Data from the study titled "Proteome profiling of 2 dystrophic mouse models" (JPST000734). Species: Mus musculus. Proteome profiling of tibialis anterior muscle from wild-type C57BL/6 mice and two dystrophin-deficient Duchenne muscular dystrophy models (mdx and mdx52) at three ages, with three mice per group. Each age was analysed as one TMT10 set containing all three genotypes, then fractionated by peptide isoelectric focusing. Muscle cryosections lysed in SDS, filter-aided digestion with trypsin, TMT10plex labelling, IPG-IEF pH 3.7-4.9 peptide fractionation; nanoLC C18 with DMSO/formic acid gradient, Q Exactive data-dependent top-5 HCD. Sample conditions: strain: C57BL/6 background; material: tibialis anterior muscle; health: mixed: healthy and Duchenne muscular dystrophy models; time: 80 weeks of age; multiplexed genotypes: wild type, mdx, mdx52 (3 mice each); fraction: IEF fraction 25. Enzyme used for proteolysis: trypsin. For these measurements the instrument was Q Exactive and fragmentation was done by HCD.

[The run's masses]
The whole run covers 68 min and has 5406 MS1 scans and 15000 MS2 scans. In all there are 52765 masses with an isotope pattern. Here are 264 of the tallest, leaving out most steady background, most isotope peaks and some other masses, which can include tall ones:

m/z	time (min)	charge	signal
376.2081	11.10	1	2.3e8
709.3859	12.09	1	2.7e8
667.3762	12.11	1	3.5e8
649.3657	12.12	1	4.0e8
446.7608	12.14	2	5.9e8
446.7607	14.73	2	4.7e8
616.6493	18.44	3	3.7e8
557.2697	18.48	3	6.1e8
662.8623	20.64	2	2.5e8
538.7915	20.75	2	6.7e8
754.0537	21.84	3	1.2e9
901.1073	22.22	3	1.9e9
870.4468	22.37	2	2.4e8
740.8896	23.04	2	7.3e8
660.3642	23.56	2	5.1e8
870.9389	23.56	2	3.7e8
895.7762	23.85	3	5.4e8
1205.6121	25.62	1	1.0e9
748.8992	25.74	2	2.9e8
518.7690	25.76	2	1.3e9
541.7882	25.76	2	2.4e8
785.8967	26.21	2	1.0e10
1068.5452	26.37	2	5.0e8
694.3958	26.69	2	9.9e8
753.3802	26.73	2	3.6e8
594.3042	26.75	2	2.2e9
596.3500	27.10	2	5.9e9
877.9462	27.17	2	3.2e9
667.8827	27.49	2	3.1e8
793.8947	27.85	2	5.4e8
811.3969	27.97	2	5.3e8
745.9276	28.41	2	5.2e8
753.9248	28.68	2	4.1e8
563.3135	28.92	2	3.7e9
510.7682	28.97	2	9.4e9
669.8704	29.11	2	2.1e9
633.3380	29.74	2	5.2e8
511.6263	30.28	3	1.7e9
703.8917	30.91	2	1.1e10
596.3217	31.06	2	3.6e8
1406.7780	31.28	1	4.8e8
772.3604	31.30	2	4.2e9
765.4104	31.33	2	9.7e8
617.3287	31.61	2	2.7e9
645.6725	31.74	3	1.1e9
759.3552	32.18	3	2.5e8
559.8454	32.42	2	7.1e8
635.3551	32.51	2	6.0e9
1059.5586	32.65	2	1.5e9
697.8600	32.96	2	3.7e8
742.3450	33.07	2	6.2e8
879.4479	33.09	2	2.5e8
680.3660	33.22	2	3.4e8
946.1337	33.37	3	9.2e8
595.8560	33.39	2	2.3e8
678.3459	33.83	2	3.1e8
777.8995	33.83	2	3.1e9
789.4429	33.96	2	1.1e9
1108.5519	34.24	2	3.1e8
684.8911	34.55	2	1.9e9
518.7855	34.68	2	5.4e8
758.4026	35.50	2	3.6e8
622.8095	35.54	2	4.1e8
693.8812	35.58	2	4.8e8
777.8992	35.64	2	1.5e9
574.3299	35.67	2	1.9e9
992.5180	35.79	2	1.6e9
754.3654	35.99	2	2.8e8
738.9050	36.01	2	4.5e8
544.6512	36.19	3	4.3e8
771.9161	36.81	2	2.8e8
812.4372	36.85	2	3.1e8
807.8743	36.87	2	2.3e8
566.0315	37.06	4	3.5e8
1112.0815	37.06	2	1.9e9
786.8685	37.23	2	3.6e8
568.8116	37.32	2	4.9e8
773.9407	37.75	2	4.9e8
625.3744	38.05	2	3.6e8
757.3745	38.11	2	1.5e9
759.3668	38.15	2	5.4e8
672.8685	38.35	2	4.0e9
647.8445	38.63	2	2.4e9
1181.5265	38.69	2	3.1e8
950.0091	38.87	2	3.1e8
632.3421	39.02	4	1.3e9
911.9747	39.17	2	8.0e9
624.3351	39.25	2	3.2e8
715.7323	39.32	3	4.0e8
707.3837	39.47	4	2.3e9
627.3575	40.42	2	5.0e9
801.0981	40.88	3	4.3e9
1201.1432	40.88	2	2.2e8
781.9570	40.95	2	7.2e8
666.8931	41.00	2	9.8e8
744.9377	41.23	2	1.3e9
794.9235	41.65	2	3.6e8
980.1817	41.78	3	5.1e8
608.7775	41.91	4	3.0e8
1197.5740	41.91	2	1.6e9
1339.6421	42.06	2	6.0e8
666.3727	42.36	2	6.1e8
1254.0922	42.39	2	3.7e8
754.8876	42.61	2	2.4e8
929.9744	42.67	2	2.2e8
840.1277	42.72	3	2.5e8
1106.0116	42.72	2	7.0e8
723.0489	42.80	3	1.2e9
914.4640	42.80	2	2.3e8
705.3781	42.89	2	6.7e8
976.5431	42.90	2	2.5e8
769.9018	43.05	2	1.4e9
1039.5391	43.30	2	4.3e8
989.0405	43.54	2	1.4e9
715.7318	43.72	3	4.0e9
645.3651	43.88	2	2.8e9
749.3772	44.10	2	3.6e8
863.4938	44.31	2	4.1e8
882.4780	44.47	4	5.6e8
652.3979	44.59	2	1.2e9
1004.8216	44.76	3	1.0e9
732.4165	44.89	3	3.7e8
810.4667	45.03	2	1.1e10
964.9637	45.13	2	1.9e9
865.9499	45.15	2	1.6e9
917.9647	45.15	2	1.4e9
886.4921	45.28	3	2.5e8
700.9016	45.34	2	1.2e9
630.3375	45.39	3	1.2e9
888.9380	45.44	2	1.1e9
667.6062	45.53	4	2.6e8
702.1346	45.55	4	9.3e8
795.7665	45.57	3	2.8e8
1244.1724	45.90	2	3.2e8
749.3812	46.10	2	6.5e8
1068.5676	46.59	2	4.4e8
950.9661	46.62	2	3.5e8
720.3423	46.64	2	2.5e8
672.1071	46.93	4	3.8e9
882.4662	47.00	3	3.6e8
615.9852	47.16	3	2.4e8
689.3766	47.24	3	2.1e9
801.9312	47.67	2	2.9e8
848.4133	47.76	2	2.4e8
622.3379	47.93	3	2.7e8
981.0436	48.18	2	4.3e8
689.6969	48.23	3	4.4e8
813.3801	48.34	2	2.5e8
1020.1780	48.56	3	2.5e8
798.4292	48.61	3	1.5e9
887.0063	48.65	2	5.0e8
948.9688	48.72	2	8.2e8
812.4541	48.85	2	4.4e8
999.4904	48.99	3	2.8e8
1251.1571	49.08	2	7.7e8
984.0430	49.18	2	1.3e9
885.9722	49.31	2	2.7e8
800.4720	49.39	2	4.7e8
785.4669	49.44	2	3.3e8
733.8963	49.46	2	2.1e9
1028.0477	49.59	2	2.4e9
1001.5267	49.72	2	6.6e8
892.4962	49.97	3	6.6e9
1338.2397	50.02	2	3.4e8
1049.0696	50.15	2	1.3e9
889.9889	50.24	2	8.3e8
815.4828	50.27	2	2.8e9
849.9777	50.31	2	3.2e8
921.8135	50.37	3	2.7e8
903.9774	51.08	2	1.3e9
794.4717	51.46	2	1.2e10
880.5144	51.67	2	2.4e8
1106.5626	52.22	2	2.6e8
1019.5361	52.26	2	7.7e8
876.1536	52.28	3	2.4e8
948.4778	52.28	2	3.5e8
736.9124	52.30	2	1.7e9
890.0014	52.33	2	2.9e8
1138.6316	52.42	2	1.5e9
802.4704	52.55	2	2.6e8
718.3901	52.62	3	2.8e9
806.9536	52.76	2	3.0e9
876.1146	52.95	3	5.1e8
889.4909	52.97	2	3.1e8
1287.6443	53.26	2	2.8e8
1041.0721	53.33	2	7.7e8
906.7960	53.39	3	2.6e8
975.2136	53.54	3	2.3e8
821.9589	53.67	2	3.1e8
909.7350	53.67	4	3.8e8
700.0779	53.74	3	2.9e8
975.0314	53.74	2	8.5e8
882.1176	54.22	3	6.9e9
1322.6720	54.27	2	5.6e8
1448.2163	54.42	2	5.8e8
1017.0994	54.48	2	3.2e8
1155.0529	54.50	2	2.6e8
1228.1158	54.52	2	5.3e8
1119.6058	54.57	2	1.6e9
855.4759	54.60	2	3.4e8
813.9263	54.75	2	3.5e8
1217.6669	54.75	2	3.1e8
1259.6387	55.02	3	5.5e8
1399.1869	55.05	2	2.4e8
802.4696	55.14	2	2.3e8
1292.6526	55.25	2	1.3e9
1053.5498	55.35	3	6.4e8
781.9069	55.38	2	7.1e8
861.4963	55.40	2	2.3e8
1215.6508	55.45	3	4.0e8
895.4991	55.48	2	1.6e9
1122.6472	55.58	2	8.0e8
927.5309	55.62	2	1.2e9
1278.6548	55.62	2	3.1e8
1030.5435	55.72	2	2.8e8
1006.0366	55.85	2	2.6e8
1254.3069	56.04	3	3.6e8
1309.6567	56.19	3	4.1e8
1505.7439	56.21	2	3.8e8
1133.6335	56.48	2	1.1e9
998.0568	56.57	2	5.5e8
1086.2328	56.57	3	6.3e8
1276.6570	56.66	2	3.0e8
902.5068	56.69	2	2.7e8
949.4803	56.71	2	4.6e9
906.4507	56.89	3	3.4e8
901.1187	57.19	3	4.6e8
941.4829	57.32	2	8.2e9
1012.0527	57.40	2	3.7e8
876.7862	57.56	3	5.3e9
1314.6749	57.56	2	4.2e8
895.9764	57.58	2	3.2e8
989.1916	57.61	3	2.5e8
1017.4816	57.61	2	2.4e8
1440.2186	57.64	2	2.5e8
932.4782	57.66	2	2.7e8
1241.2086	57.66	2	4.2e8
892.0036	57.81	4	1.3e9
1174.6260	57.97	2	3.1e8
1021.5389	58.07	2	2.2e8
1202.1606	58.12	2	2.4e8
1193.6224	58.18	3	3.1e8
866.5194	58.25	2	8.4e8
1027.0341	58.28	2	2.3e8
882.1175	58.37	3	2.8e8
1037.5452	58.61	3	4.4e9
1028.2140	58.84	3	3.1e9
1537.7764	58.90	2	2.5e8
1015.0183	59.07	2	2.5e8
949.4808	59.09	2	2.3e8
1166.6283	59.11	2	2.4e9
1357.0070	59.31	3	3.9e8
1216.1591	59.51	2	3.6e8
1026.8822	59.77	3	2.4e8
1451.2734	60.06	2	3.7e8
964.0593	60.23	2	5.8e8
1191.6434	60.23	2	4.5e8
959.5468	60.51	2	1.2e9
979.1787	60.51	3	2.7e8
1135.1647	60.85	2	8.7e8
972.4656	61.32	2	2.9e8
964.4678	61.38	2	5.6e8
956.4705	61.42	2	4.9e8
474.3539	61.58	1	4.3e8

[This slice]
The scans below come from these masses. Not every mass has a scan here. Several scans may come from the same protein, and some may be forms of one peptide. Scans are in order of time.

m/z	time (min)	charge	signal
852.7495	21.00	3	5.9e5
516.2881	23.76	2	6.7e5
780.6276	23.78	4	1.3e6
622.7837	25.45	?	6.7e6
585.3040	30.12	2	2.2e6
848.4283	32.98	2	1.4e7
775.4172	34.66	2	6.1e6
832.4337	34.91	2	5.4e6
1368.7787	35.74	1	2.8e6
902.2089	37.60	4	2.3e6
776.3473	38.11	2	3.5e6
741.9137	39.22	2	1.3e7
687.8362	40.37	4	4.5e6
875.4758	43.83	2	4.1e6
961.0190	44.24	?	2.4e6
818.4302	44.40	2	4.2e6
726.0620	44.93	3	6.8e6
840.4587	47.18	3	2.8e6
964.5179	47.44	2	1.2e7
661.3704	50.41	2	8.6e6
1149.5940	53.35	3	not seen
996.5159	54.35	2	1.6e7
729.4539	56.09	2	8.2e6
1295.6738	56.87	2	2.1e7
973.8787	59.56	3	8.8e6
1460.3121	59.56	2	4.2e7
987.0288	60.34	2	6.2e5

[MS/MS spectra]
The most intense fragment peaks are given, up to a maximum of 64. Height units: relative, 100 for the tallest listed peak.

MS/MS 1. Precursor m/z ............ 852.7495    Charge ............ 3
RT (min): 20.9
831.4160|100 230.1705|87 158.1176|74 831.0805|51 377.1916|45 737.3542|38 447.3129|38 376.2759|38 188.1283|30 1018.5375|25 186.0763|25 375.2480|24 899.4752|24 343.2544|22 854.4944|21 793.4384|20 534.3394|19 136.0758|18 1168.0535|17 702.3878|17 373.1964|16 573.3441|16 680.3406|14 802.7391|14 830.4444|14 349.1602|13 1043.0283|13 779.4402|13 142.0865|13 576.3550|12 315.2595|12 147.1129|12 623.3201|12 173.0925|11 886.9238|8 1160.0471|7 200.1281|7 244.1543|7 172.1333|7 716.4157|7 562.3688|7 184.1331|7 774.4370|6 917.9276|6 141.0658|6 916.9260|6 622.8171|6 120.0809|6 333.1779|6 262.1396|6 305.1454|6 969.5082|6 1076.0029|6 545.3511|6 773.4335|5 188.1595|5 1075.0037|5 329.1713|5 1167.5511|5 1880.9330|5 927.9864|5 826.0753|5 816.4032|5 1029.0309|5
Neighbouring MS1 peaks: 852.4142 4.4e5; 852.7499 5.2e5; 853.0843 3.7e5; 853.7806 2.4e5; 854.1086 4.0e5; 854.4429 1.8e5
Assigned peaks: {"376.2759": "y1", "447.3129": "y2", "576.3550": "y3", "343.2544": "b1", "573.3441": "b3", "702.3878": "b4", "830.4444": "b5", "622.8171": "b8++", "737.3542": "b10++", "916.9260": "b15++", "716.4157": "y5-CH4SO", "773.4335": "y6-CH4SO", "1018.5375": "y9-CH4SO", "315.2595": "a1", "545.3511": "a3", "831.0805": "prec-CH4SO+++", "230.1705": "tag ion", "623.3201": "b8++ M+1", "774.4370": "y6-CH4SO M+1", "831.4160": "prec-CH4SO+++ M+1"}
Possible sequences:
1. (+229.16)-ITEEQREENDSGTGGM(+15.99)EAK(+229.16) via the M+1 peak (prob. 0.99)

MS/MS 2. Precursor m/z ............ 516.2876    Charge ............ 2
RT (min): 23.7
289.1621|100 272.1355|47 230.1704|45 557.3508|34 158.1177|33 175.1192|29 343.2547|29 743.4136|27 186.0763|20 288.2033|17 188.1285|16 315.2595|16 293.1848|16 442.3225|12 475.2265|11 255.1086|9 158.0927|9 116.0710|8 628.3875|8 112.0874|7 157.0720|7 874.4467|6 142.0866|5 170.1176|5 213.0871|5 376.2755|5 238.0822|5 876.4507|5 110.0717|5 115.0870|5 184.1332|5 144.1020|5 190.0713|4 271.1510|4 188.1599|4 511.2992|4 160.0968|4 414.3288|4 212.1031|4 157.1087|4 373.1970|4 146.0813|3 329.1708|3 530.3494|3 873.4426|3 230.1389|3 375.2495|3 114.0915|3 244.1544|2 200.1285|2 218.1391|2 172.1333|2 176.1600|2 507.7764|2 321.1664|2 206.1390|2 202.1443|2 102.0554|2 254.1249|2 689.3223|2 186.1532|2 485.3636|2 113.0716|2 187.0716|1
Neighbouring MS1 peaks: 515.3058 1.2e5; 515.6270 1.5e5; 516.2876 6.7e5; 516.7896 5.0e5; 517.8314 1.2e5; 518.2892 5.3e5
Assigned peaks: {"175.1192": "y1", "289.1621": "y2", "475.2265": "y4", "689.3223": "y6", "343.2547": "b1", "442.3225": "b2", "557.3508": "b3", "628.3875": "b4", "743.4136": "b5", "157.1087": "y1-H2O", "158.0927": "y1-NH3", "271.1510": "y2-H2O", "272.1355": "y2-NH3", "315.2595": "a1", "414.3288": "a2", "507.7764": "prec-NH3++", "187.0716": "int(DA)", "112.0874": "imm. R-NH3", "230.1704": "tag ion"}
Possible sequences:
1. (+229.16)-LVDADNR (prob. 0.98)

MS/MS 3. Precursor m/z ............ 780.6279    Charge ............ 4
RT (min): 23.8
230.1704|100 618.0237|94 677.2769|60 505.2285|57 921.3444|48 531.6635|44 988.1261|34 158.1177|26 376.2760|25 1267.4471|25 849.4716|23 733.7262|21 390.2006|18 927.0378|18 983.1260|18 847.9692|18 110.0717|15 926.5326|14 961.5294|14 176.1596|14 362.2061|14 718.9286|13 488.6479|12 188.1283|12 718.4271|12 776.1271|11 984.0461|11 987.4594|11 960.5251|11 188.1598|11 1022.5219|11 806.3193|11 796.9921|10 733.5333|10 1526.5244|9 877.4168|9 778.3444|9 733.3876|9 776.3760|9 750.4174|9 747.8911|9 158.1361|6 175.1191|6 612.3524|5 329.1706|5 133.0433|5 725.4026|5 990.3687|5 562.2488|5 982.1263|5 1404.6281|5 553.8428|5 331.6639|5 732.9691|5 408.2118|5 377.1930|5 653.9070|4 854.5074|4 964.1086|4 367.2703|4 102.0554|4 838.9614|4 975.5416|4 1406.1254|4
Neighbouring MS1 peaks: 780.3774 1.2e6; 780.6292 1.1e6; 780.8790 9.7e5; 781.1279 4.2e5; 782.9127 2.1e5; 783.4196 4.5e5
Assigned peaks: {"376.2760": "y1", "733.5333": "y2", "367.2703": "y2++", "553.8428": "y5++", "488.6479": "y6+++", "796.9921": "y7++", "531.6635": "y7+++", "854.5074": "y8++", "926.5326": "y10++", "618.0237": "y10+++", "984.0461": "y11++", "733.3876": "y13+++", "390.2006": "b1", "505.2285": "b2", "562.2488": "b3", "677.2769": "b4", "806.3193": "b5", "921.3444": "b6", "1267.4471": "b9", "1526.5244": "b12", "975.5416": "y11-NH3++", "362.2061": "a1", "776.1271": "prec-NH3++++", "102.0554": "imm. E", "133.0433": "imm. C(cam)", "230.1704": "tag ion", "733.7262": "y13+++ M+1", "776.3760": "prec-NH3++++ M+1", "927.0378": "y10++ M+1"}
Possible sequences:
1. (+229.16)-C(+57.02)DGDEDC(+57.02)ADGSDEK(+229.16)NC(+57.02)VK(+229.16)K(+229.16) via the M+1 peak (prob. 0.99)

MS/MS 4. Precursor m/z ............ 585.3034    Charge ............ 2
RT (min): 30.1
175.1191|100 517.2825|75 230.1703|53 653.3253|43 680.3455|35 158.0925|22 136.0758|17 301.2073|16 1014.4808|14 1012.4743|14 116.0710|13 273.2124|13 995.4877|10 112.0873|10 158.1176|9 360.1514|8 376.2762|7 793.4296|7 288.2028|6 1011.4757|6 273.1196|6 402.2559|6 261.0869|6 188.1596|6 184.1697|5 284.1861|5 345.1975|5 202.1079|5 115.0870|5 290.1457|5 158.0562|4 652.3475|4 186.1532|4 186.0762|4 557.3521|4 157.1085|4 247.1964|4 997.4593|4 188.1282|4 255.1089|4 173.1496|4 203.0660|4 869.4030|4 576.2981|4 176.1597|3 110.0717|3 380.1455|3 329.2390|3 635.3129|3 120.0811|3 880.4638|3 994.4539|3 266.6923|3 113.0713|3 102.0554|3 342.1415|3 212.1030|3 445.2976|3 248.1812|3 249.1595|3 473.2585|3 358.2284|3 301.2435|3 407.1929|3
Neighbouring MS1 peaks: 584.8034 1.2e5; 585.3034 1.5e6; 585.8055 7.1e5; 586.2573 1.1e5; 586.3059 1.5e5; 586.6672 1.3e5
Assigned peaks: {"175.1191": "y1", "290.1457": "y2", "653.3253": "y5", "869.4030": "y7", "301.2073": "b1", "402.2559": "b2", "517.2825": "b3", "680.3455": "b4", "793.4296": "b5", "880.4638": "b6", "995.4877": "b7", "157.1085": "y1-H2O", "158.0925": "y1-NH3", "273.1196": "y2-NH3", "360.1514": "y3-NH3", "635.3129": "y5-H2O", "273.2124": "a1", "652.3475": "a4", "576.2981": "prec-H2O++", "203.0660": "int(SD)", "380.1455": "int(TDY)", "112.0873": "imm. R-NH3", "136.0758": "imm. Y", "230.1703": "tag ion"}
Possible sequences:
1. (+229.16)-ATDYLSDR (prob. 0.99)

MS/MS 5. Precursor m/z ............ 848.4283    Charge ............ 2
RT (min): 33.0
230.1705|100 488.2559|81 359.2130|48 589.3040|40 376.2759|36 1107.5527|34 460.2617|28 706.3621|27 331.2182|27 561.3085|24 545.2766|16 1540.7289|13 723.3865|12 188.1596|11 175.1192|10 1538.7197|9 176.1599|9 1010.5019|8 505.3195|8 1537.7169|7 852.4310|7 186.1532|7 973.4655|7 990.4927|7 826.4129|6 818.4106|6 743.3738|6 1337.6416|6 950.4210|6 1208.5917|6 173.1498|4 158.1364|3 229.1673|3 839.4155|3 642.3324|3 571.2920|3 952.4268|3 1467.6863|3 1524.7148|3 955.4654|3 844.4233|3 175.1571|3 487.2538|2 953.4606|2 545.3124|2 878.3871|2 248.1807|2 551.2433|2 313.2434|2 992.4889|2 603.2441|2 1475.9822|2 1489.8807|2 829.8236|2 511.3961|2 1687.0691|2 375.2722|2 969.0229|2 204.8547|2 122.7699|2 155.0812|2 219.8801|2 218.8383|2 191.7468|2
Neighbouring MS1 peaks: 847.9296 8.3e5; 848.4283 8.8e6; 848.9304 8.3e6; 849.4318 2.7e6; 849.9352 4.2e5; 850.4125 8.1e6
Assigned peaks: {"376.2759": "y1", "505.3195": "y2", "723.3865": "y3", "852.4310": "y4", "1010.5019": "y6", "1107.5527": "y7", "1208.5917": "y8", "1337.6416": "y9", "359.2130": "b1", "488.2559": "b2", "589.3040": "b3", "743.3738": "b5", "844.4233": "b6", "973.4655": "b7", "706.3621": "y3-NH3", "992.4889": "y6-H2O", "545.2766": "y7-H2O++", "571.2920": "b3-H2O", "826.4129": "b6-H2O", "955.4654": "b7-H2O", "331.2182": "a1", "460.2617": "a2", "561.3085": "a3", "839.4155": "prec-H2O++", "155.0812": "int(PG)", "603.2441": "int(PGTEW(+31.99))", "230.1705": "tag ion"}
Possible sequences:
1. (+229.16)-EETPGTEW(+31.99)EK(+229.16) (prob. 0.90)

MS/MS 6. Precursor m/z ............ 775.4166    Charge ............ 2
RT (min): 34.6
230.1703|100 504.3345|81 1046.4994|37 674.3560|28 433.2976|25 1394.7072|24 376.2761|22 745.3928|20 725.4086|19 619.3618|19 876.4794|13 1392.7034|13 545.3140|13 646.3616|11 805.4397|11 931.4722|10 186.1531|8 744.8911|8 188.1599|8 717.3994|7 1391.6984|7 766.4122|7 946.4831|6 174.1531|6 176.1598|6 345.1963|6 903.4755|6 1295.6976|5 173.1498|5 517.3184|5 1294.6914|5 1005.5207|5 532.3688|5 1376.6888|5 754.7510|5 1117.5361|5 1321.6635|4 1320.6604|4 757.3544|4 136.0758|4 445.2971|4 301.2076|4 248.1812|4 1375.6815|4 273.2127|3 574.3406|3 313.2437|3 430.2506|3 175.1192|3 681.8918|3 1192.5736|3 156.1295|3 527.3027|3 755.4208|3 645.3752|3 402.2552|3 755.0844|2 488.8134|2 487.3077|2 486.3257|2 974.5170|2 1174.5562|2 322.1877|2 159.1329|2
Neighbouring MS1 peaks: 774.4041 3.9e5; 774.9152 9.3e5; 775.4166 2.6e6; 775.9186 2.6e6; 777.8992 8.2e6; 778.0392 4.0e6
Assigned peaks: {"376.2761": "y1", "433.2976": "y2", "504.3345": "y3", "619.3618": "y4", "805.4397": "y5", "876.4794": "y6", "1005.5207": "y7", "545.3140": "b2", "674.3560": "b3", "745.3928": "b4", "931.4722": "b5", "1046.4994": "b6", "1117.5361": "b7", "1174.5562": "b8", "486.3257": "y3-H2O", "487.3077": "y3-NH3", "527.3027": "b2-H2O", "517.3184": "a2", "646.3616": "a3", "717.3994": "a4", "903.4755": "a5", "766.4122": "prec-H2O++", "230.1703": "tag ion"}
Possible sequences:
1. (+229.16)-SK(+100.02)EAWDAGK(+229.16) (prob. 0.90)

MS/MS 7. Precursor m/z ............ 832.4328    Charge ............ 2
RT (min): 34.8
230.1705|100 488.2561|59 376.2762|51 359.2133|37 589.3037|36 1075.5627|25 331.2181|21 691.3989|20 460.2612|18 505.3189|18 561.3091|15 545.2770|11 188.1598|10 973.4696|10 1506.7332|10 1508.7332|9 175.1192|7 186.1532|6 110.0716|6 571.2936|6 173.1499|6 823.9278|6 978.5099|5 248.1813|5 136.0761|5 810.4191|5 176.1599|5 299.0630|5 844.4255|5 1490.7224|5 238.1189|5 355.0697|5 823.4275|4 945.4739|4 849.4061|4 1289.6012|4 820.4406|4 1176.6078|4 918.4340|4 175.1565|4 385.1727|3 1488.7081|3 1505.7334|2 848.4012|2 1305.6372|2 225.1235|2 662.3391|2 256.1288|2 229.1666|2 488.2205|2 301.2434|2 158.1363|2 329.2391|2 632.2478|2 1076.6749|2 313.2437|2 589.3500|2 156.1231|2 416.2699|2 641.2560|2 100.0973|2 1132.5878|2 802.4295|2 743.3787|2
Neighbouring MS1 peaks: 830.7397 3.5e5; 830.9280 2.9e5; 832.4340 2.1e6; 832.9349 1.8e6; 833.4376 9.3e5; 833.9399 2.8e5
Compared with scan 5, this peptide measures about 31.99 Da lighter. The peaks in common include that scan's b1, b2, b3, b5, b6, b7, y1 and y2. Moved by the same mass: that scan's y3 to 691.3989, y4 to 820.4406, y6 to 978.5099, y7 to 1075.5627, y8 to 1176.6078.
Assigned peaks: {"376.2762": "y1", "505.3189": "y2", "691.3989": "y3", "820.4406": "y4", "978.5099": "y6", "1075.5627": "y7", "1176.6078": "y8", "359.2133": "b1", "488.2561": "b2", "589.3037": "b3", "743.3787": "b5", "844.4255": "b6", "973.4696": "b7", "802.4295": "y4-H2O", "571.2936": "b3-H2O", "331.2181": "a1", "460.2612": "a2", "561.3091": "a3", "945.4739": "a7", "823.4275": "prec-H2O++", "823.9278": "prec-NH3++", "238.1189": "int(TPG-H2O)", "256.1288": "int(TPG)", "385.1727": "int(ETPG)", "230.1705": "tag ion"}
Possible sequences:
1. (+229.16)-EETPGTEWEK(+229.16) (prob. 0.99)

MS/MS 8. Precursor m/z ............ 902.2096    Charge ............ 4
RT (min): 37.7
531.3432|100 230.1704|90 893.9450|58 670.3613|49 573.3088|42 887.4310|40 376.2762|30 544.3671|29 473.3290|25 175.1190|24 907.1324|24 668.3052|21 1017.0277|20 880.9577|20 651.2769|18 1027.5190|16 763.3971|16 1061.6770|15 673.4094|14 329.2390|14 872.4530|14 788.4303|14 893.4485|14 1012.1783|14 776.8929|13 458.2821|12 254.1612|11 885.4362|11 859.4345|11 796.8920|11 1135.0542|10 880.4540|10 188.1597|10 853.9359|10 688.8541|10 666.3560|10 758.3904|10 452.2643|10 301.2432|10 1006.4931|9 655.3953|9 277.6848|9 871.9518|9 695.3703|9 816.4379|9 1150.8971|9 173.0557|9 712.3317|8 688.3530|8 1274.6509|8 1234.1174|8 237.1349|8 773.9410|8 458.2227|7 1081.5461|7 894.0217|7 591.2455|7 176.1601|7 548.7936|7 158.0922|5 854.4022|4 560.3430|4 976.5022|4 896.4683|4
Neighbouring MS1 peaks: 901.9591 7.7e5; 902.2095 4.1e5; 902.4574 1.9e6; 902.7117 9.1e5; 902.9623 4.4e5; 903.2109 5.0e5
Assigned peaks: {"175.1190": "y1", "854.4022": "y7", "670.3613": "y9++", "763.3971": "y11++", "1027.5190": "y17++", "907.1324": "y23+++", "329.2390": "b1", "458.2821": "b2", "573.3088": "b3", "758.3904": "b5", "887.4310": "b6", "776.8929": "b12++", "976.5022": "b17++", "158.0922": "y1-NH3", "301.2432": "a1", "859.4345": "a6", "666.3560": "int(PRPSLD)", "230.1704": "tag ion"}
Possible sequences:
1. (+229.16)-VEDQGEPRPSLDAGSAIEAN(+0.98)K(+229.16)QSEYTQAR (prob. 0.85)

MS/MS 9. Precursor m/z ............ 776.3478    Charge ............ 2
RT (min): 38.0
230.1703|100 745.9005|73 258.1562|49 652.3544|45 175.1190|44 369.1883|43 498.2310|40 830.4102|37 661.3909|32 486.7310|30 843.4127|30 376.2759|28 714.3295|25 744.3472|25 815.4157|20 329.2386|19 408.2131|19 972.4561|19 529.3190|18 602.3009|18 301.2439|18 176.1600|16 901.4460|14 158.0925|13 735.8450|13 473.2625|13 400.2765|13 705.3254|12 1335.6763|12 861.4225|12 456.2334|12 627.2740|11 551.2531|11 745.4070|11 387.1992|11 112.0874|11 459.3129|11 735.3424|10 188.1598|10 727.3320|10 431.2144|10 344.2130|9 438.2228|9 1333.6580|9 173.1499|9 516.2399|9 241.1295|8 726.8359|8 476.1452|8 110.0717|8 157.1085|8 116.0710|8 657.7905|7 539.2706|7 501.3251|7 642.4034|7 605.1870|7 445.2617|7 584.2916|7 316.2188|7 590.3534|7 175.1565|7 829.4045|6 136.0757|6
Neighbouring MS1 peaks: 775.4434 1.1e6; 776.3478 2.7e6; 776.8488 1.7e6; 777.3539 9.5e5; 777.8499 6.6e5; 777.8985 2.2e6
Assigned peaks: no assignments
Possible sequences: unassigned

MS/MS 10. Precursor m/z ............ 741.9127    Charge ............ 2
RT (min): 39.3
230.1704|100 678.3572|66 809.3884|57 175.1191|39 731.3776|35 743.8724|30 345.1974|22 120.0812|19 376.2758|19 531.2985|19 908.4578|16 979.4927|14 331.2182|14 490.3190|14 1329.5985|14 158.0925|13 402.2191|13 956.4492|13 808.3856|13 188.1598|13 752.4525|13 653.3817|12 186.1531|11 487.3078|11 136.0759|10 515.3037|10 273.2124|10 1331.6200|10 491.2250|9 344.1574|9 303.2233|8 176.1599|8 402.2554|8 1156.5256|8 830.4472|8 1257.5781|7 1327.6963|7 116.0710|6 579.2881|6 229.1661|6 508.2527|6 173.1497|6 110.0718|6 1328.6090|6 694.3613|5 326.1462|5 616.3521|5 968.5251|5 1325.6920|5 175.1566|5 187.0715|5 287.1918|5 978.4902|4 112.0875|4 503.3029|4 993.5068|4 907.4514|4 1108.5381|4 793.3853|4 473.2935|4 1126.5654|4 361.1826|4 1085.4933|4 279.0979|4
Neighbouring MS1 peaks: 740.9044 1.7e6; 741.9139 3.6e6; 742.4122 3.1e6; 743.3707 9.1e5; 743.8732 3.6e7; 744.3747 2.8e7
Assigned peaks: {"376.2758": "y1", "490.3190": "y2", "653.3817": "y3", "752.4525": "y4", "968.5251": "y6", "345.1974": "b1", "402.2191": "b2", "515.3037": "b3", "616.3521": "b4", "731.3776": "b5", "830.4472": "b6", "993.5068": "b7", "473.2935": "y2-NH3", "487.3078": "a3", "136.0759": "imm. Y", "230.1704": "tag ion"}
Possible sequences:
1. (+229.16)-DGLTDVYNK(+229.16) (prob. 0.99)

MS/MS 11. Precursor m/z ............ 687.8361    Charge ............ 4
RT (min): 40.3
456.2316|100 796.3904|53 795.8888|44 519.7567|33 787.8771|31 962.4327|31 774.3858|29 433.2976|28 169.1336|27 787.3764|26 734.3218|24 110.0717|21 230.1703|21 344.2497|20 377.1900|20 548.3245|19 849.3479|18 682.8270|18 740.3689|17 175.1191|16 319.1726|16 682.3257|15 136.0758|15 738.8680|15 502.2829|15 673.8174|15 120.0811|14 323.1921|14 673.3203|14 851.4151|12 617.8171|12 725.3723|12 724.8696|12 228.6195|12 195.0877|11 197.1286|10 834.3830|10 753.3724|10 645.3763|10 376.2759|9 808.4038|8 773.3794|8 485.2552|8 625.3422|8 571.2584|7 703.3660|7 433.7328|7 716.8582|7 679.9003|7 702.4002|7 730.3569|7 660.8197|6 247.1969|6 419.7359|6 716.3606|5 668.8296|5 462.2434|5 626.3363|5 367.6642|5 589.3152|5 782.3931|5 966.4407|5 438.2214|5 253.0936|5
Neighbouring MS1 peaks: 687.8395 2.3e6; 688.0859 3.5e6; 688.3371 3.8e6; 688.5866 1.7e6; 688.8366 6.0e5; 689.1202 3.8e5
Assigned peaks: {"175.1191": "y1", "319.1726": "y3", "456.2316": "y4", "228.6195": "y4++", "571.2584": "y5", "734.3218": "y6", "367.6642": "y6++", "849.3479": "y7", "962.4327": "y8", "502.2829": "b2", "589.3152": "b3", "851.4151": "b5", "966.4407": "b6", "682.3257": "b10++", "738.8680": "b11++", "795.8888": "b12++", "438.2214": "y4-H2O", "485.2552": "b2-NH3", "834.3830": "b5-NH3", "673.3203": "b10-H2O++", "673.8174": "b10-NH3++", "730.3569": "b11-NH3++", "787.3764": "b12-NH3++", "169.1336": "int(PV-CO)", "195.0877": "int(HG)", "197.1286": "int(PV)", "253.0936": "int(DH)", "110.0717": "imm. H", "120.0811": "imm. F", "136.0758": "imm. Y", "230.1703": "tag ion", "682.8270": "b10++ M+1", "787.8771": "b12-NH3++ M+1", "796.3904": "b12++ M+1"}
Possible sequences:
1. (+229.16)-R(+0.98)DSFDDRGPSLNPVLDYDHGSR (prob. 0.90)

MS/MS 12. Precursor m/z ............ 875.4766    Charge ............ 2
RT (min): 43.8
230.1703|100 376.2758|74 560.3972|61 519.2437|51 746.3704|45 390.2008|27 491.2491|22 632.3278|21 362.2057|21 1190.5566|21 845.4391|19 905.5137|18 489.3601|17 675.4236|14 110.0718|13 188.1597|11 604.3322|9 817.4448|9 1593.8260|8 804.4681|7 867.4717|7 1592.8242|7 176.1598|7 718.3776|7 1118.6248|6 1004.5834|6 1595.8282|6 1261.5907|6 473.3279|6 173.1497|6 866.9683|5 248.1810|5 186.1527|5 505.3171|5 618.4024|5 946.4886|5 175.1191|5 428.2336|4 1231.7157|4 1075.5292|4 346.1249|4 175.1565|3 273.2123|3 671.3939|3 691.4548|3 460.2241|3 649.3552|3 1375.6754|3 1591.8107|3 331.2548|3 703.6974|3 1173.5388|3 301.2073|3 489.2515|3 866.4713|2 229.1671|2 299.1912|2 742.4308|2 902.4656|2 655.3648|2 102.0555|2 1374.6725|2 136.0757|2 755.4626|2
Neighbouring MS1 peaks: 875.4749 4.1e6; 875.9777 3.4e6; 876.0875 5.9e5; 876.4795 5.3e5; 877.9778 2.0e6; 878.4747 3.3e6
Assigned peaks: {"376.2758": "y1", "489.3601": "y2", "560.3972": "y3", "675.4236": "y4", "804.4681": "y5", "905.5137": "y6", "1004.5834": "y7", "1118.6248": "y8", "1231.7157": "y9", "390.2008": "b1", "519.2437": "b2", "632.3278": "b3", "746.3704": "b4", "845.4391": "b5", "946.4886": "b6", "1075.5292": "b7", "1190.5566": "b8", "1261.5907": "b9", "1374.6725": "b10", "1173.5388": "b8-NH3", "362.2057": "a1", "491.2491": "a2", "604.3322": "a3", "718.3776": "a4", "817.4448": "a5", "866.4713": "prec-H2O++", "866.9683": "prec-NH3++", "346.1249": "int(TED)", "102.0555": "imm. E", "230.1703": "tag ion", "867.4717": "prec-NH3++ M+1", "1375.6754": "b10 M+1"}
Possible sequences:
1. (+229.16)-C(+57.02)ELNVTEDALK(+229.16) (prob. 0.99)

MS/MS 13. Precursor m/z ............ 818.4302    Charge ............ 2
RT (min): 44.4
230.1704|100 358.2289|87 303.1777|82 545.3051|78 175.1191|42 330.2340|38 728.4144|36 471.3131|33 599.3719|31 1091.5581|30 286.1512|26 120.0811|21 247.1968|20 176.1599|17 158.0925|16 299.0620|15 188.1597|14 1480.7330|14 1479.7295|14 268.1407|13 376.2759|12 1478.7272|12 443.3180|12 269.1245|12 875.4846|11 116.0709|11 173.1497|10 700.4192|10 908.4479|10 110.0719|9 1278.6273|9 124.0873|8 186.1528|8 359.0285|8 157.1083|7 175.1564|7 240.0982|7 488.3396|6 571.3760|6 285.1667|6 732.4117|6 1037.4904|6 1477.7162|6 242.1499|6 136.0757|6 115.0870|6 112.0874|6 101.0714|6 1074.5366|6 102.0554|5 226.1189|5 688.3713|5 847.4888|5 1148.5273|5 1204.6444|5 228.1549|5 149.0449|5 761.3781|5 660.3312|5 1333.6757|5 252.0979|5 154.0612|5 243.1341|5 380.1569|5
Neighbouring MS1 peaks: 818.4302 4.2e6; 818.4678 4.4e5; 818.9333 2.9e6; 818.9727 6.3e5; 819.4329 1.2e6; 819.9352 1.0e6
Assigned peaks: {"175.1191": "y1", "303.1777": "y2", "545.3051": "y4", "660.3312": "y5", "761.3781": "y6", "908.4479": "y7", "1037.4904": "y8", "1278.6273": "y10", "358.2289": "b1", "471.3131": "b2", "599.3719": "b3", "728.4144": "b4", "875.4846": "b5", "1091.5581": "b7", "1204.6444": "b8", "1333.6757": "b9", "157.1083": "y1-H2O", "158.0925": "y1-NH3", "285.1667": "y2-H2O", "286.1512": "y2-NH3", "1148.5273": "y9-NH3", "1074.5366": "b7-NH3", "330.2340": "a1", "443.3180": "a2", "571.3760": "a3", "700.4192": "a4", "847.4888": "a5", "242.1499": "int(LQ)", "243.1341": "int(LE)", "101.0714": "imm. Q", "102.0554": "imm. E", "112.0874": "imm. R-NH3", "120.0811": "imm. F", "230.1704": "tag ion"}
Possible sequences:
1. (+229.16)-QLQEFTDLEQR (prob. 0.99)

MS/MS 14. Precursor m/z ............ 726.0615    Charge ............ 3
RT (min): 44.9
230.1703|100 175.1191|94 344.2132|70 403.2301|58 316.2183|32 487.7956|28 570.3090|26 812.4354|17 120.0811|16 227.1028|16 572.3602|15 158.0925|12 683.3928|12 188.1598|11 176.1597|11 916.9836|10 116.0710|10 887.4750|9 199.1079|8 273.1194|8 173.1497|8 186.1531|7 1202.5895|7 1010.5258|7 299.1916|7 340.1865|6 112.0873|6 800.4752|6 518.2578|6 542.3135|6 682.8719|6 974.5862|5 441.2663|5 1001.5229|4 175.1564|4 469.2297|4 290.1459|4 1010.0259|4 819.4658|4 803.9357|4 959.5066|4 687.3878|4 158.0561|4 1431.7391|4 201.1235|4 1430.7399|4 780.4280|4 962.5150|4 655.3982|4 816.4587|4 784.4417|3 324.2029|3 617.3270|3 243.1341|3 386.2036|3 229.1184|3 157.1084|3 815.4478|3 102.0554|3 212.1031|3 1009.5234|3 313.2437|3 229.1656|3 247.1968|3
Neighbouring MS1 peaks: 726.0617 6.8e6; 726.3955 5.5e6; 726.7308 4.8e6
Assigned peaks: {"175.1191": "y1", "290.1459": "y2", "403.2301": "y3", "518.2578": "y4", "617.3270": "y5", "974.5862": "y6", "487.7956": "y6++", "682.8719": "y9++", "803.9357": "y11++", "916.9836": "y13++", "344.2132": "b1", "441.2663": "b2", "570.3090": "b3", "683.3928": "b4", "812.4354": "b5", "959.5066": "b6", "1202.5895": "b8", "780.4280": "b9++", "887.4750": "b11++", "1001.5229": "b13++", "157.1084": "y1-H2O", "158.0925": "y1-NH3", "273.1194": "y2-NH3", "386.2036": "y3-NH3", "316.2183": "a1", "542.3135": "a3", "655.3982": "a4", "784.4417": "a5", "199.1079": "int(PE-CO)", "201.1235": "int(DL-CO)", "227.1028": "int(PE)", "229.1184": "int(DL)", "243.1341": "int(EL)", "340.1865": "int(PEL)", "469.2297": "int(PELE)", "572.3602": "int(DK(+229.16)V)", "687.3878": "int(DK(+229.16)VD)", "102.0554": "imm. E", "112.0873": "imm. R-NH3", "120.0811": "imm. F", "230.1703": "tag ion"}
Possible sequences:
1. (+229.16)-NPELEFQDK(+229.16)VDLDR (prob. 0.99)

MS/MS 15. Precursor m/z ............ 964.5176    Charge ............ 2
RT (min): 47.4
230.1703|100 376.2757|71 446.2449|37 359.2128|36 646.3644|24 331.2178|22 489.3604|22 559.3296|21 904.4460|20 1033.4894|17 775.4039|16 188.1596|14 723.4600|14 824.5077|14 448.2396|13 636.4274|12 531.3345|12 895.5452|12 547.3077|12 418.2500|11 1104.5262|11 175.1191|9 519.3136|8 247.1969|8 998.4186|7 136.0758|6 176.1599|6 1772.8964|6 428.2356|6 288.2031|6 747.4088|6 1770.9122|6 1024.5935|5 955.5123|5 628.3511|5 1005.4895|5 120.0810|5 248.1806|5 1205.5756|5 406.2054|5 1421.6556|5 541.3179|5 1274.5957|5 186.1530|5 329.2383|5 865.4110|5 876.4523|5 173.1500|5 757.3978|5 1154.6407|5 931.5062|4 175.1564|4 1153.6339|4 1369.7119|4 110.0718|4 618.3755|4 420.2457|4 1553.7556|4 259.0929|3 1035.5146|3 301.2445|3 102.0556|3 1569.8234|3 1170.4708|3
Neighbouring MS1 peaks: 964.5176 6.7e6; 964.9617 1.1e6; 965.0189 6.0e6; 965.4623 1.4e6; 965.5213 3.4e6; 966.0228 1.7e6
Assigned peaks: {"376.2757": "y1", "489.3604": "y2", "636.4274": "y3", "723.4600": "y4", "824.5077": "y5", "895.5452": "y6", "1024.5935": "y7", "1153.6339": "y8", "1369.7119": "y10", "1569.8234": "y12", "359.2128": "b1", "446.2449": "b2", "559.3296": "b3", "646.3644": "b4", "775.4039": "b5", "904.4460": "b6", "1033.4894": "b7", "1104.5262": "b8", "1205.5756": "b9", "428.2356": "b2-H2O", "541.3179": "b3-H2O", "628.3511": "b4-H2O", "757.3978": "b5-H2O", "1274.5957": "b10-H2O", "1421.6556": "b11-H2O", "331.2178": "a1", "418.2500": "a2", "531.3345": "a3", "747.4088": "a5", "876.4523": "a6", "1005.4895": "a7", "955.5123": "prec-H2O++", "259.0929": "int(EE)", "102.0556": "imm. E", "120.0810": "imm. F", "230.1703": "tag ion", "1154.6407": "y8 M+1"}
Possible sequences:
1. (+229.16)-ESLSEEEATSFIK(+229.16) (prob. 0.99)

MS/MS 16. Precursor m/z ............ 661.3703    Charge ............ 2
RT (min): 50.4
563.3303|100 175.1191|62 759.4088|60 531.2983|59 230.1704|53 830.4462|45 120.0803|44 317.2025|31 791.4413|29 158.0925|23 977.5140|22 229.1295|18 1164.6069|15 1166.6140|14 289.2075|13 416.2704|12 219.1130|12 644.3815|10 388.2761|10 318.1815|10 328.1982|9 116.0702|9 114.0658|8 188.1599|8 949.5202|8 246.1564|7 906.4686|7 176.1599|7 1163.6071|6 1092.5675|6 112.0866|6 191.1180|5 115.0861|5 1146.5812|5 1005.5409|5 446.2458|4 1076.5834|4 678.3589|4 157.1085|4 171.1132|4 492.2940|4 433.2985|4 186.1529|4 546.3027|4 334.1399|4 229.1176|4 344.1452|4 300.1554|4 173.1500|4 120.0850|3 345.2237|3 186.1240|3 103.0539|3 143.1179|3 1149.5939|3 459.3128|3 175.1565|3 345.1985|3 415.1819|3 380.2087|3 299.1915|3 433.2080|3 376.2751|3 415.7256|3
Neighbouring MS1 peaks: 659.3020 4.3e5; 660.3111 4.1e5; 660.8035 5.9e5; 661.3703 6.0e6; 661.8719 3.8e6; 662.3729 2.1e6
Assigned peaks: {"175.1191": "y1", "246.1564": "y2", "345.2237": "y3", "492.2940": "y4", "563.3303": "y5", "678.3589": "y6", "791.4413": "y7", "906.4686": "y8", "1005.5409": "y9", "317.2025": "b1", "416.2704": "b2", "531.2983": "b3", "644.3815": "b4", "759.4088": "b5", "830.4462": "b6", "977.5140": "b7", "1076.5834": "b8", "157.1085": "y1-H2O", "158.0925": "y1-NH3", "229.1295": "y2-NH3", "328.1982": "y3-NH3", "546.3027": "y5-NH3", "289.2075": "a1", "388.2761": "a2", "949.5202": "a7", "143.1179": "int(VA-CO)", "171.1132": "int(VA)", "191.1180": "int(AF-CO)", "219.1130": "int(AF)", "229.1176": "int(DL)", "300.1554": "int(LDA)", "318.1815": "int(AFV)", "334.1399": "int(DAF)", "344.1452": "int(DLD)", "415.1819": "int(DLDA)", "433.2080": "int(DAFV)", "112.0866": "imm. R-NH3", "120.0803": "imm. F", "230.1704": "tag ion"}
Possible sequences:
1. (+229.16)-SVDLDAFVAR (prob. 0.99)

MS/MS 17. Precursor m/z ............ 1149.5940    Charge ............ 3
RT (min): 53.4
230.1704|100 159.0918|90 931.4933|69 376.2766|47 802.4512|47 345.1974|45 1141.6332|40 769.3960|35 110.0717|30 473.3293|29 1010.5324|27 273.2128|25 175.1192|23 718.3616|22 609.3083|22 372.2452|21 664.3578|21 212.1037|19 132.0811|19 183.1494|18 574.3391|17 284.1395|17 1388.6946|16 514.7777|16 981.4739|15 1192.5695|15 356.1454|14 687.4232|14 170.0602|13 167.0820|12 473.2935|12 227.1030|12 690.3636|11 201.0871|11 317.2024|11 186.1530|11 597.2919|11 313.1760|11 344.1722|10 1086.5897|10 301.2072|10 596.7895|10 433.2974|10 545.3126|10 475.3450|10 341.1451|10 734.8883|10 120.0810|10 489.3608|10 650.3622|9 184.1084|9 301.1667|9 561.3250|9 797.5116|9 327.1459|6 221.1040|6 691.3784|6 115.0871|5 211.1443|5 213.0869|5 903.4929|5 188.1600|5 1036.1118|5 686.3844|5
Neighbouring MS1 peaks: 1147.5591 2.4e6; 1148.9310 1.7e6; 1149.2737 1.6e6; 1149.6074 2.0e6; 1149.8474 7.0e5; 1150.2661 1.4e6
Assigned peaks: {"175.1192": "y1", "769.3960": "y6", "981.4739": "y8", "1192.5695": "y10", "596.7895": "y10++", "1388.6946": "y12", "301.2072": "b1", "372.2452": "b2", "473.2935": "b3", "574.3391": "b4", "687.4232": "b5", "802.4512": "b6", "931.4933": "b7", "1141.6332": "b9", "1010.5324": "b8-H2O", "273.2128": "a1", "903.4929": "a7", "183.1494": "int(PI-CO)", "184.1084": "int(PN-CO)", "201.0871": "int(AE)", "211.1443": "int(PI)", "212.1037": "int(PN)", "213.0869": "int(PD)", "227.1030": "int(EP)", "110.0717": "imm. H", "159.0918": "imm. W", "230.1704": "tag ion", "597.2919": "y10++ M+1"}
Possible sequences:
1. (+229.16)-AATTLDEPIWRAELASTPVPNPDHQESLR via the M+3 peak (prob. 0.90)

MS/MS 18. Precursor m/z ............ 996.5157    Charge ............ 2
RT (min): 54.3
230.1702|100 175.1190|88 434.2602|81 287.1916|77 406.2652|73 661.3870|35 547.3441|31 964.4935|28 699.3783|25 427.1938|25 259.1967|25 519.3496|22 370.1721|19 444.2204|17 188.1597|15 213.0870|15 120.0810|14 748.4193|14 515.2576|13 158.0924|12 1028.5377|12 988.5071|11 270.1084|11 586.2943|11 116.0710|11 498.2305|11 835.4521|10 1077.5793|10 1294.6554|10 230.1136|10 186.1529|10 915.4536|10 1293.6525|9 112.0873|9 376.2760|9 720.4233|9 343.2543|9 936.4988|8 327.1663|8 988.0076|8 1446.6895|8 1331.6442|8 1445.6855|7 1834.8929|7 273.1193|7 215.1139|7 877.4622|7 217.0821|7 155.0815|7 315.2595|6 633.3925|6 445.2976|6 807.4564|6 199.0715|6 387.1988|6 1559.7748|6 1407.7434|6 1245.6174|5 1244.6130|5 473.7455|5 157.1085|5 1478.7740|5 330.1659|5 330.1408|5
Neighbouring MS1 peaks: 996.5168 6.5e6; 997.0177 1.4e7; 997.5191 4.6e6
Assigned peaks: {"175.1190": "y1", "387.1988": "y3", "444.2204": "y4", "515.2576": "y5", "586.2943": "y6", "699.3783": "y7", "915.4536": "y9", "1028.5377": "y10", "1244.6130": "y12", "1331.6442": "y13", "1445.6855": "y14", "287.1916": "b1", "434.2602": "b2", "547.3441": "b3", "661.3870": "b4", "748.4193": "b5", "835.4521": "b6", "964.4935": "b7", "1077.5793": "b8", "1293.6525": "b10", "157.1085": "y1-H2O", "158.0924": "y1-NH3", "273.1193": "y2-NH3", "370.1721": "y3-NH3", "427.1938": "y4-NH3", "498.2305": "y5-NH3", "259.1967": "a1", "406.2652": "a2", "519.3496": "a3", "633.3925": "a4", "720.4233": "a5", "807.4564": "a6", "936.4988": "a7", "988.0076": "prec-NH3++", "155.0815": "int(GP)", "199.0715": "int(SE-H2O)", "213.0870": "int(PD)", "217.0821": "int(SE)", "270.1084": "int(GPD)", "330.1659": "int(SEL)", "112.0873": "imm. R-NH3", "120.0810": "imm. F", "230.1702": "tag ion", "988.5071": "prec-NH3++ M+1", "1245.6174": "y12 M+1", "1294.6554": "b10 M+1", "1446.6895": "y14 M+1"}
Possible sequences:
1. (+229.16)-GFLNSSELSELAAGPDR (prob. 0.99)

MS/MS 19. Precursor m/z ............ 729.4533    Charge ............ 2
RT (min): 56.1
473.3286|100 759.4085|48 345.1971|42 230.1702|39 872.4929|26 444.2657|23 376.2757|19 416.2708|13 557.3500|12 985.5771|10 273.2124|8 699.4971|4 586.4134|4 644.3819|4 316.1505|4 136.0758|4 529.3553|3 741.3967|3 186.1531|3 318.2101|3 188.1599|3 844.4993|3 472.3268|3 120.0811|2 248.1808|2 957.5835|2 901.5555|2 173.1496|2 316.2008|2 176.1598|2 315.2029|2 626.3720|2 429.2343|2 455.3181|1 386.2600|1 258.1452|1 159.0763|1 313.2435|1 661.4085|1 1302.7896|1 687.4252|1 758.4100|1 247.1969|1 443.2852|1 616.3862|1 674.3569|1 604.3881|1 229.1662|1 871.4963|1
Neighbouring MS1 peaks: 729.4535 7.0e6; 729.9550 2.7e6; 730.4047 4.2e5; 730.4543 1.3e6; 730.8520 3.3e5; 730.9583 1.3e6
Assigned peaks: {"376.2757": "y1", "473.3286": "y2", "586.4134": "y3", "699.4971": "y4", "901.5555": "y6", "345.1971": "b1", "444.2657": "b2", "557.3500": "b3", "644.3819": "b4", "759.4085": "b5", "872.4929": "b6", "985.5771": "b7", "455.3181": "y2-H2O", "626.3720": "b4-H2O", "741.3967": "b5-H2O", "416.2708": "a2", "529.3553": "a3", "616.3862": "a4", "844.4993": "a6", "957.5835": "a7", "316.1505": "int(LSN(+0.98))", "429.2343": "int(LSN(+0.98)L)", "230.1702": "tag ion"}
Possible sequences:
1. (+229.16)-DVLSN(+0.98)LIPK(+229.16) (prob. 0.99)

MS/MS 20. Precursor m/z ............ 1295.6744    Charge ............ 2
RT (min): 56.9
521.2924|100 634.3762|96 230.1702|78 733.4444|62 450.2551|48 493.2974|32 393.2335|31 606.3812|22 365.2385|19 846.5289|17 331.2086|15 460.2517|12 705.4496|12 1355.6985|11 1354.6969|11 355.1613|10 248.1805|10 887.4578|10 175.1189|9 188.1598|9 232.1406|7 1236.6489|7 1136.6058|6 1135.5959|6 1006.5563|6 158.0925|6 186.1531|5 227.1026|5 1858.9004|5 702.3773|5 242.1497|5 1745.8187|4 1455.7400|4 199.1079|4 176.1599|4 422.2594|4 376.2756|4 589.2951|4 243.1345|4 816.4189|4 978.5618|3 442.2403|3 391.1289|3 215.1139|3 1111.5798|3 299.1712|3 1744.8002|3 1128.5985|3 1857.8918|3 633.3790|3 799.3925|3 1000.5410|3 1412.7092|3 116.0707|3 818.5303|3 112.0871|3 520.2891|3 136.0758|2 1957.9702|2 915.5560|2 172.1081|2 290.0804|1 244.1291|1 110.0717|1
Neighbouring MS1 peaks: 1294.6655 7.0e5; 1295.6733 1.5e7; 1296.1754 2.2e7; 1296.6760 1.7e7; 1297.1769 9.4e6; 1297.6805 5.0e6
Assigned peaks: {"175.1189": "y1", "232.1406": "y2", "331.2086": "y3", "460.2517": "y4", "589.2951": "y5", "702.3773": "y6", "816.4189": "y7", "887.4578": "y8", "1000.5410": "y9", "1128.5985": "y10", "1354.6969": "y12", "1455.7400": "y13", "1857.8918": "y16", "393.2335": "b1", "450.2551": "b2", "521.2924": "b3", "634.3762": "b4", "733.4444": "b5", "846.5289": "b6", "1006.5563": "b7", "1135.5959": "b8", "1236.6489": "b9", "158.0925": "y1-NH3", "215.1139": "y2-NH3", "442.2403": "y4-H2O", "799.3925": "y7-NH3", "1111.5798": "y10-NH3", "365.2385": "a1", "422.2594": "a2", "493.2974": "a3", "606.3812": "a4", "705.4496": "a5", "818.5303": "a6", "978.5618": "a7", "199.1079": "int(TP)", "227.1026": "int(PE)", "242.1497": "int(QI)", "243.1345": "int(LE)", "290.0804": "int(C(+57.02)E)", "299.1712": "int(IAN)", "355.1613": "int(PEQ)", "391.1289": "int(C(+57.02)ET)", "112.0871": "imm. R-NH3", "136.0758": "imm. Y", "230.1702": "tag ion", "1136.6058": "b8 M+1", "1355.6985": "y12 M+1", "1858.9004": "y16 M+1"}
Possible sequences:
1. (+229.16)-YGALVIC(+57.02)ETPEQIANLEEVGR (prob. 0.99)

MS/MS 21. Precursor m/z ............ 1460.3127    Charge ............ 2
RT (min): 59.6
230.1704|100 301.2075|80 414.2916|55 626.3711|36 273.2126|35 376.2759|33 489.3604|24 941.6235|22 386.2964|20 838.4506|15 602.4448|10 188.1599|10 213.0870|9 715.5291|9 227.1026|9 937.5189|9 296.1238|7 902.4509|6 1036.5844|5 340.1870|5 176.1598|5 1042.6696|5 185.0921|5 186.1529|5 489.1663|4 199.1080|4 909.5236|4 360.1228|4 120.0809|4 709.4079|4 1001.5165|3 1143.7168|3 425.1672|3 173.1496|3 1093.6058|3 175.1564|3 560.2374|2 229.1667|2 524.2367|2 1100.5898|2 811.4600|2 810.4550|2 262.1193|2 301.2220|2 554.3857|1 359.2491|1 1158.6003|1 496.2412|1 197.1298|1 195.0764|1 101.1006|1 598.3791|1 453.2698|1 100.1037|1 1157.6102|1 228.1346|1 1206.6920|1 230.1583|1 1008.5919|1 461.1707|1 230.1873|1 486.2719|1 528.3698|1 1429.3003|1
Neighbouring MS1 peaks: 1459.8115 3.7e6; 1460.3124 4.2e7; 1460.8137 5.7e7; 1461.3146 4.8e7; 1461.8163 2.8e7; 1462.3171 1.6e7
Assigned peaks: {"376.2759": "y1", "489.3604": "y2", "602.4448": "y3", "715.5291": "y4", "941.6235": "y6", "1042.6696": "y7", "1143.7168": "y8", "301.2075": "b1", "414.2916": "b2", "626.3711": "b4", "902.4509": "b6", "1001.5165": "b7", "1100.5898": "b8", "1157.6102": "b9", "359.2491": "y1-NH3", "709.4079": "b5-CH4SO", "838.4506": "b6-CH4SO", "937.5189": "b7-CH4SO", "1036.5844": "b8-CH4SO", "1093.6058": "b9-CH4SO", "1206.6920": "b10-CH4SO", "273.2126": "a1", "386.2964": "a2", "598.3791": "a4", "185.0921": "int(PD-CO)", "199.1080": "int(TP)", "213.0870": "int(PD)", "227.1026": "int(PE)", "228.1346": "int(LN)", "262.1193": "int(NF)", "340.1870": "int(PEL)", "360.1228": "int(PDM(+15.99))", "453.2698": "int(PELL)", "489.1663": "int(PDM(+15.99)E)", "120.0809": "imm. F", "230.1704": "tag ion"}
Possible sequences:
1. (+229.16)-ALPDM(+15.99)EVVGLNFSSATTPELLLK(+229.16) (prob. 0.99)

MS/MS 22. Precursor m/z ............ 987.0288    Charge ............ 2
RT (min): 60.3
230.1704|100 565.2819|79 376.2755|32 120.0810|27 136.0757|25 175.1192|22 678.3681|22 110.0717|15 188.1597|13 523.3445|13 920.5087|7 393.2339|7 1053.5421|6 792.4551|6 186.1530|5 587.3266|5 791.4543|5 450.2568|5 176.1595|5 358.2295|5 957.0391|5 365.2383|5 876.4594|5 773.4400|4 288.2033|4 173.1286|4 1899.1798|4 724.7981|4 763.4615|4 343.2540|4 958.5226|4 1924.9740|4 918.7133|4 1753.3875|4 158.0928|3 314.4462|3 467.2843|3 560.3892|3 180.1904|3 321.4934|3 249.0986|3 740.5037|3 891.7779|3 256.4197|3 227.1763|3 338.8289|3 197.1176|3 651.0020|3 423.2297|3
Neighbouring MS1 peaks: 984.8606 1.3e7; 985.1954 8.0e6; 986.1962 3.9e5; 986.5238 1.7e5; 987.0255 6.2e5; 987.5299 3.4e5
Assigned peaks: {"376.2755": "y1", "523.3445": "y2", "773.4400": "y4", "920.5087": "y5", "393.2339": "b1", "450.2568": "b2", "565.2819": "b3", "678.3681": "b4", "791.4543": "b5", "1053.5421": "b7", "365.2383": "a1", "227.1763": "int(II)", "120.0810": "imm. F", "136.0757": "imm. Y", "230.1704": "tag ion"}
Possible sequences:
1. (+229.16)-YGDIIFDFSYFK(+229.16) (prob. 0.99)

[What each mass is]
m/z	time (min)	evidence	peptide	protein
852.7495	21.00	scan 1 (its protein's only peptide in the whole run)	(+229.16)-ITEEQREENDSGTGGM(+15.99)EAK(+229.16) via the M+1 peak	Syne2 (rests on one peptide)
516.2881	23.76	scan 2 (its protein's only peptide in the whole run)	(+229.16)-LVDADNR	Eif2d (rests on one peptide)
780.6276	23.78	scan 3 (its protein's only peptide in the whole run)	(+229.16)-C(+57.02)DGDEDC(+57.02)ADGSDEK(+229.16)NC(+57.02)VK(+229.16)K(+229.16) via the M+1 peak	Vldlr (rests on one peptide)
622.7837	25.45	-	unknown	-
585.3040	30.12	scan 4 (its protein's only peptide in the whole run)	(+229.16)-ATDYLSDR	Gdpgp1 (rests on one peptide)
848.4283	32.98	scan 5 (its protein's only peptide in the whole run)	(+229.16)-EETPGTEW(+31.99)EK(+229.16)	Cltb (rests on one peptide)
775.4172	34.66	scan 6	(+229.16)-SK(+100.02)EAWDAGK(+229.16)	Acat1
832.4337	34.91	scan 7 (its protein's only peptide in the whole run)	(+229.16)-EETPGTEWEK(+229.16)	Cltb (rests on one peptide)
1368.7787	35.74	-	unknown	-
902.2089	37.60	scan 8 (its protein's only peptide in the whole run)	(+229.16)-VEDQGEPRPSLDAGSAIEAN(+0.98)K(+229.16)QSEYTQAR	Srl (rests on one peptide)
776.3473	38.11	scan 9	unknown	-
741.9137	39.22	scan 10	(+229.16)-DGLTDVYNK(+229.16)	Acat1
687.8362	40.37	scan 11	(+229.16)-R(+0.98)DSFDDRGPSLNPVLDYDHGSR	Matr3
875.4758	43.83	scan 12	(+229.16)-C(+57.02)ELNVTEDALK(+229.16)	Clpx
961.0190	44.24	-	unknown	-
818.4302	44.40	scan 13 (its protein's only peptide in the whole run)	(+229.16)-QLQEFTDLEQR	Ppp1r37 (rests on one peptide)
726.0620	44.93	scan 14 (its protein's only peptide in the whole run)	(+229.16)-NPELEFQDK(+229.16)VDLDR	Phkb (rests on one peptide)
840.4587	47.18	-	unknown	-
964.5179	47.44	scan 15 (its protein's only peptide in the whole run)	(+229.16)-ESLSEEEATSFIK(+229.16)	Dapk2 (rests on one peptide)
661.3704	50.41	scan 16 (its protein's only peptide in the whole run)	(+229.16)-SVDLDAFVAR	Cd2ap (rests on one peptide)
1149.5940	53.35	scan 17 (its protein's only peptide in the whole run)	(+229.16)-AATTLDEPIWRAELASTPVPNPDHQESLR via the M+3 peak	Synpo2l (rests on one peptide)
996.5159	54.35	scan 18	(+229.16)-GFLNSSELSELAAGPDR	Tsfm
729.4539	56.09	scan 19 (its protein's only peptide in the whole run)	(+229.16)-DVLSN(+0.98)LIPK(+229.16)	Cs (rests on one peptide)
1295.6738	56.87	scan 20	(+229.16)-YGALVIC(+57.02)ETPEQIANLEEVGR	Tsfm
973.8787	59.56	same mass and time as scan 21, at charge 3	(+229.16)-ALPDM(+15.99)EVVGLNFSSATTPELLLK(+229.16)	Dync1h1
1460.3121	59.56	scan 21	(+229.16)-ALPDM(+15.99)EVVGLNFSSATTPELLLK(+229.16)	Dync1h1
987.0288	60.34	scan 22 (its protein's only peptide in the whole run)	(+229.16)-YGDIIFDFSYFK(+229.16)	Washc5 (rests on one peptide)

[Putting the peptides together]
- Scans 6 and 10: 2 peptides of Acetyl-CoA acetyltransferase, mitochondrial (Acat1, Q8QZT1). These scans cover residues 179-187 and 219-227 of its 424 residues.
- Scans 18 and 20: 2 peptides of Elongation factor Ts, mitochondrial (Tsfm, Q9CZR8). These scans cover residues 161-177 and 233-253 of its 324 residues.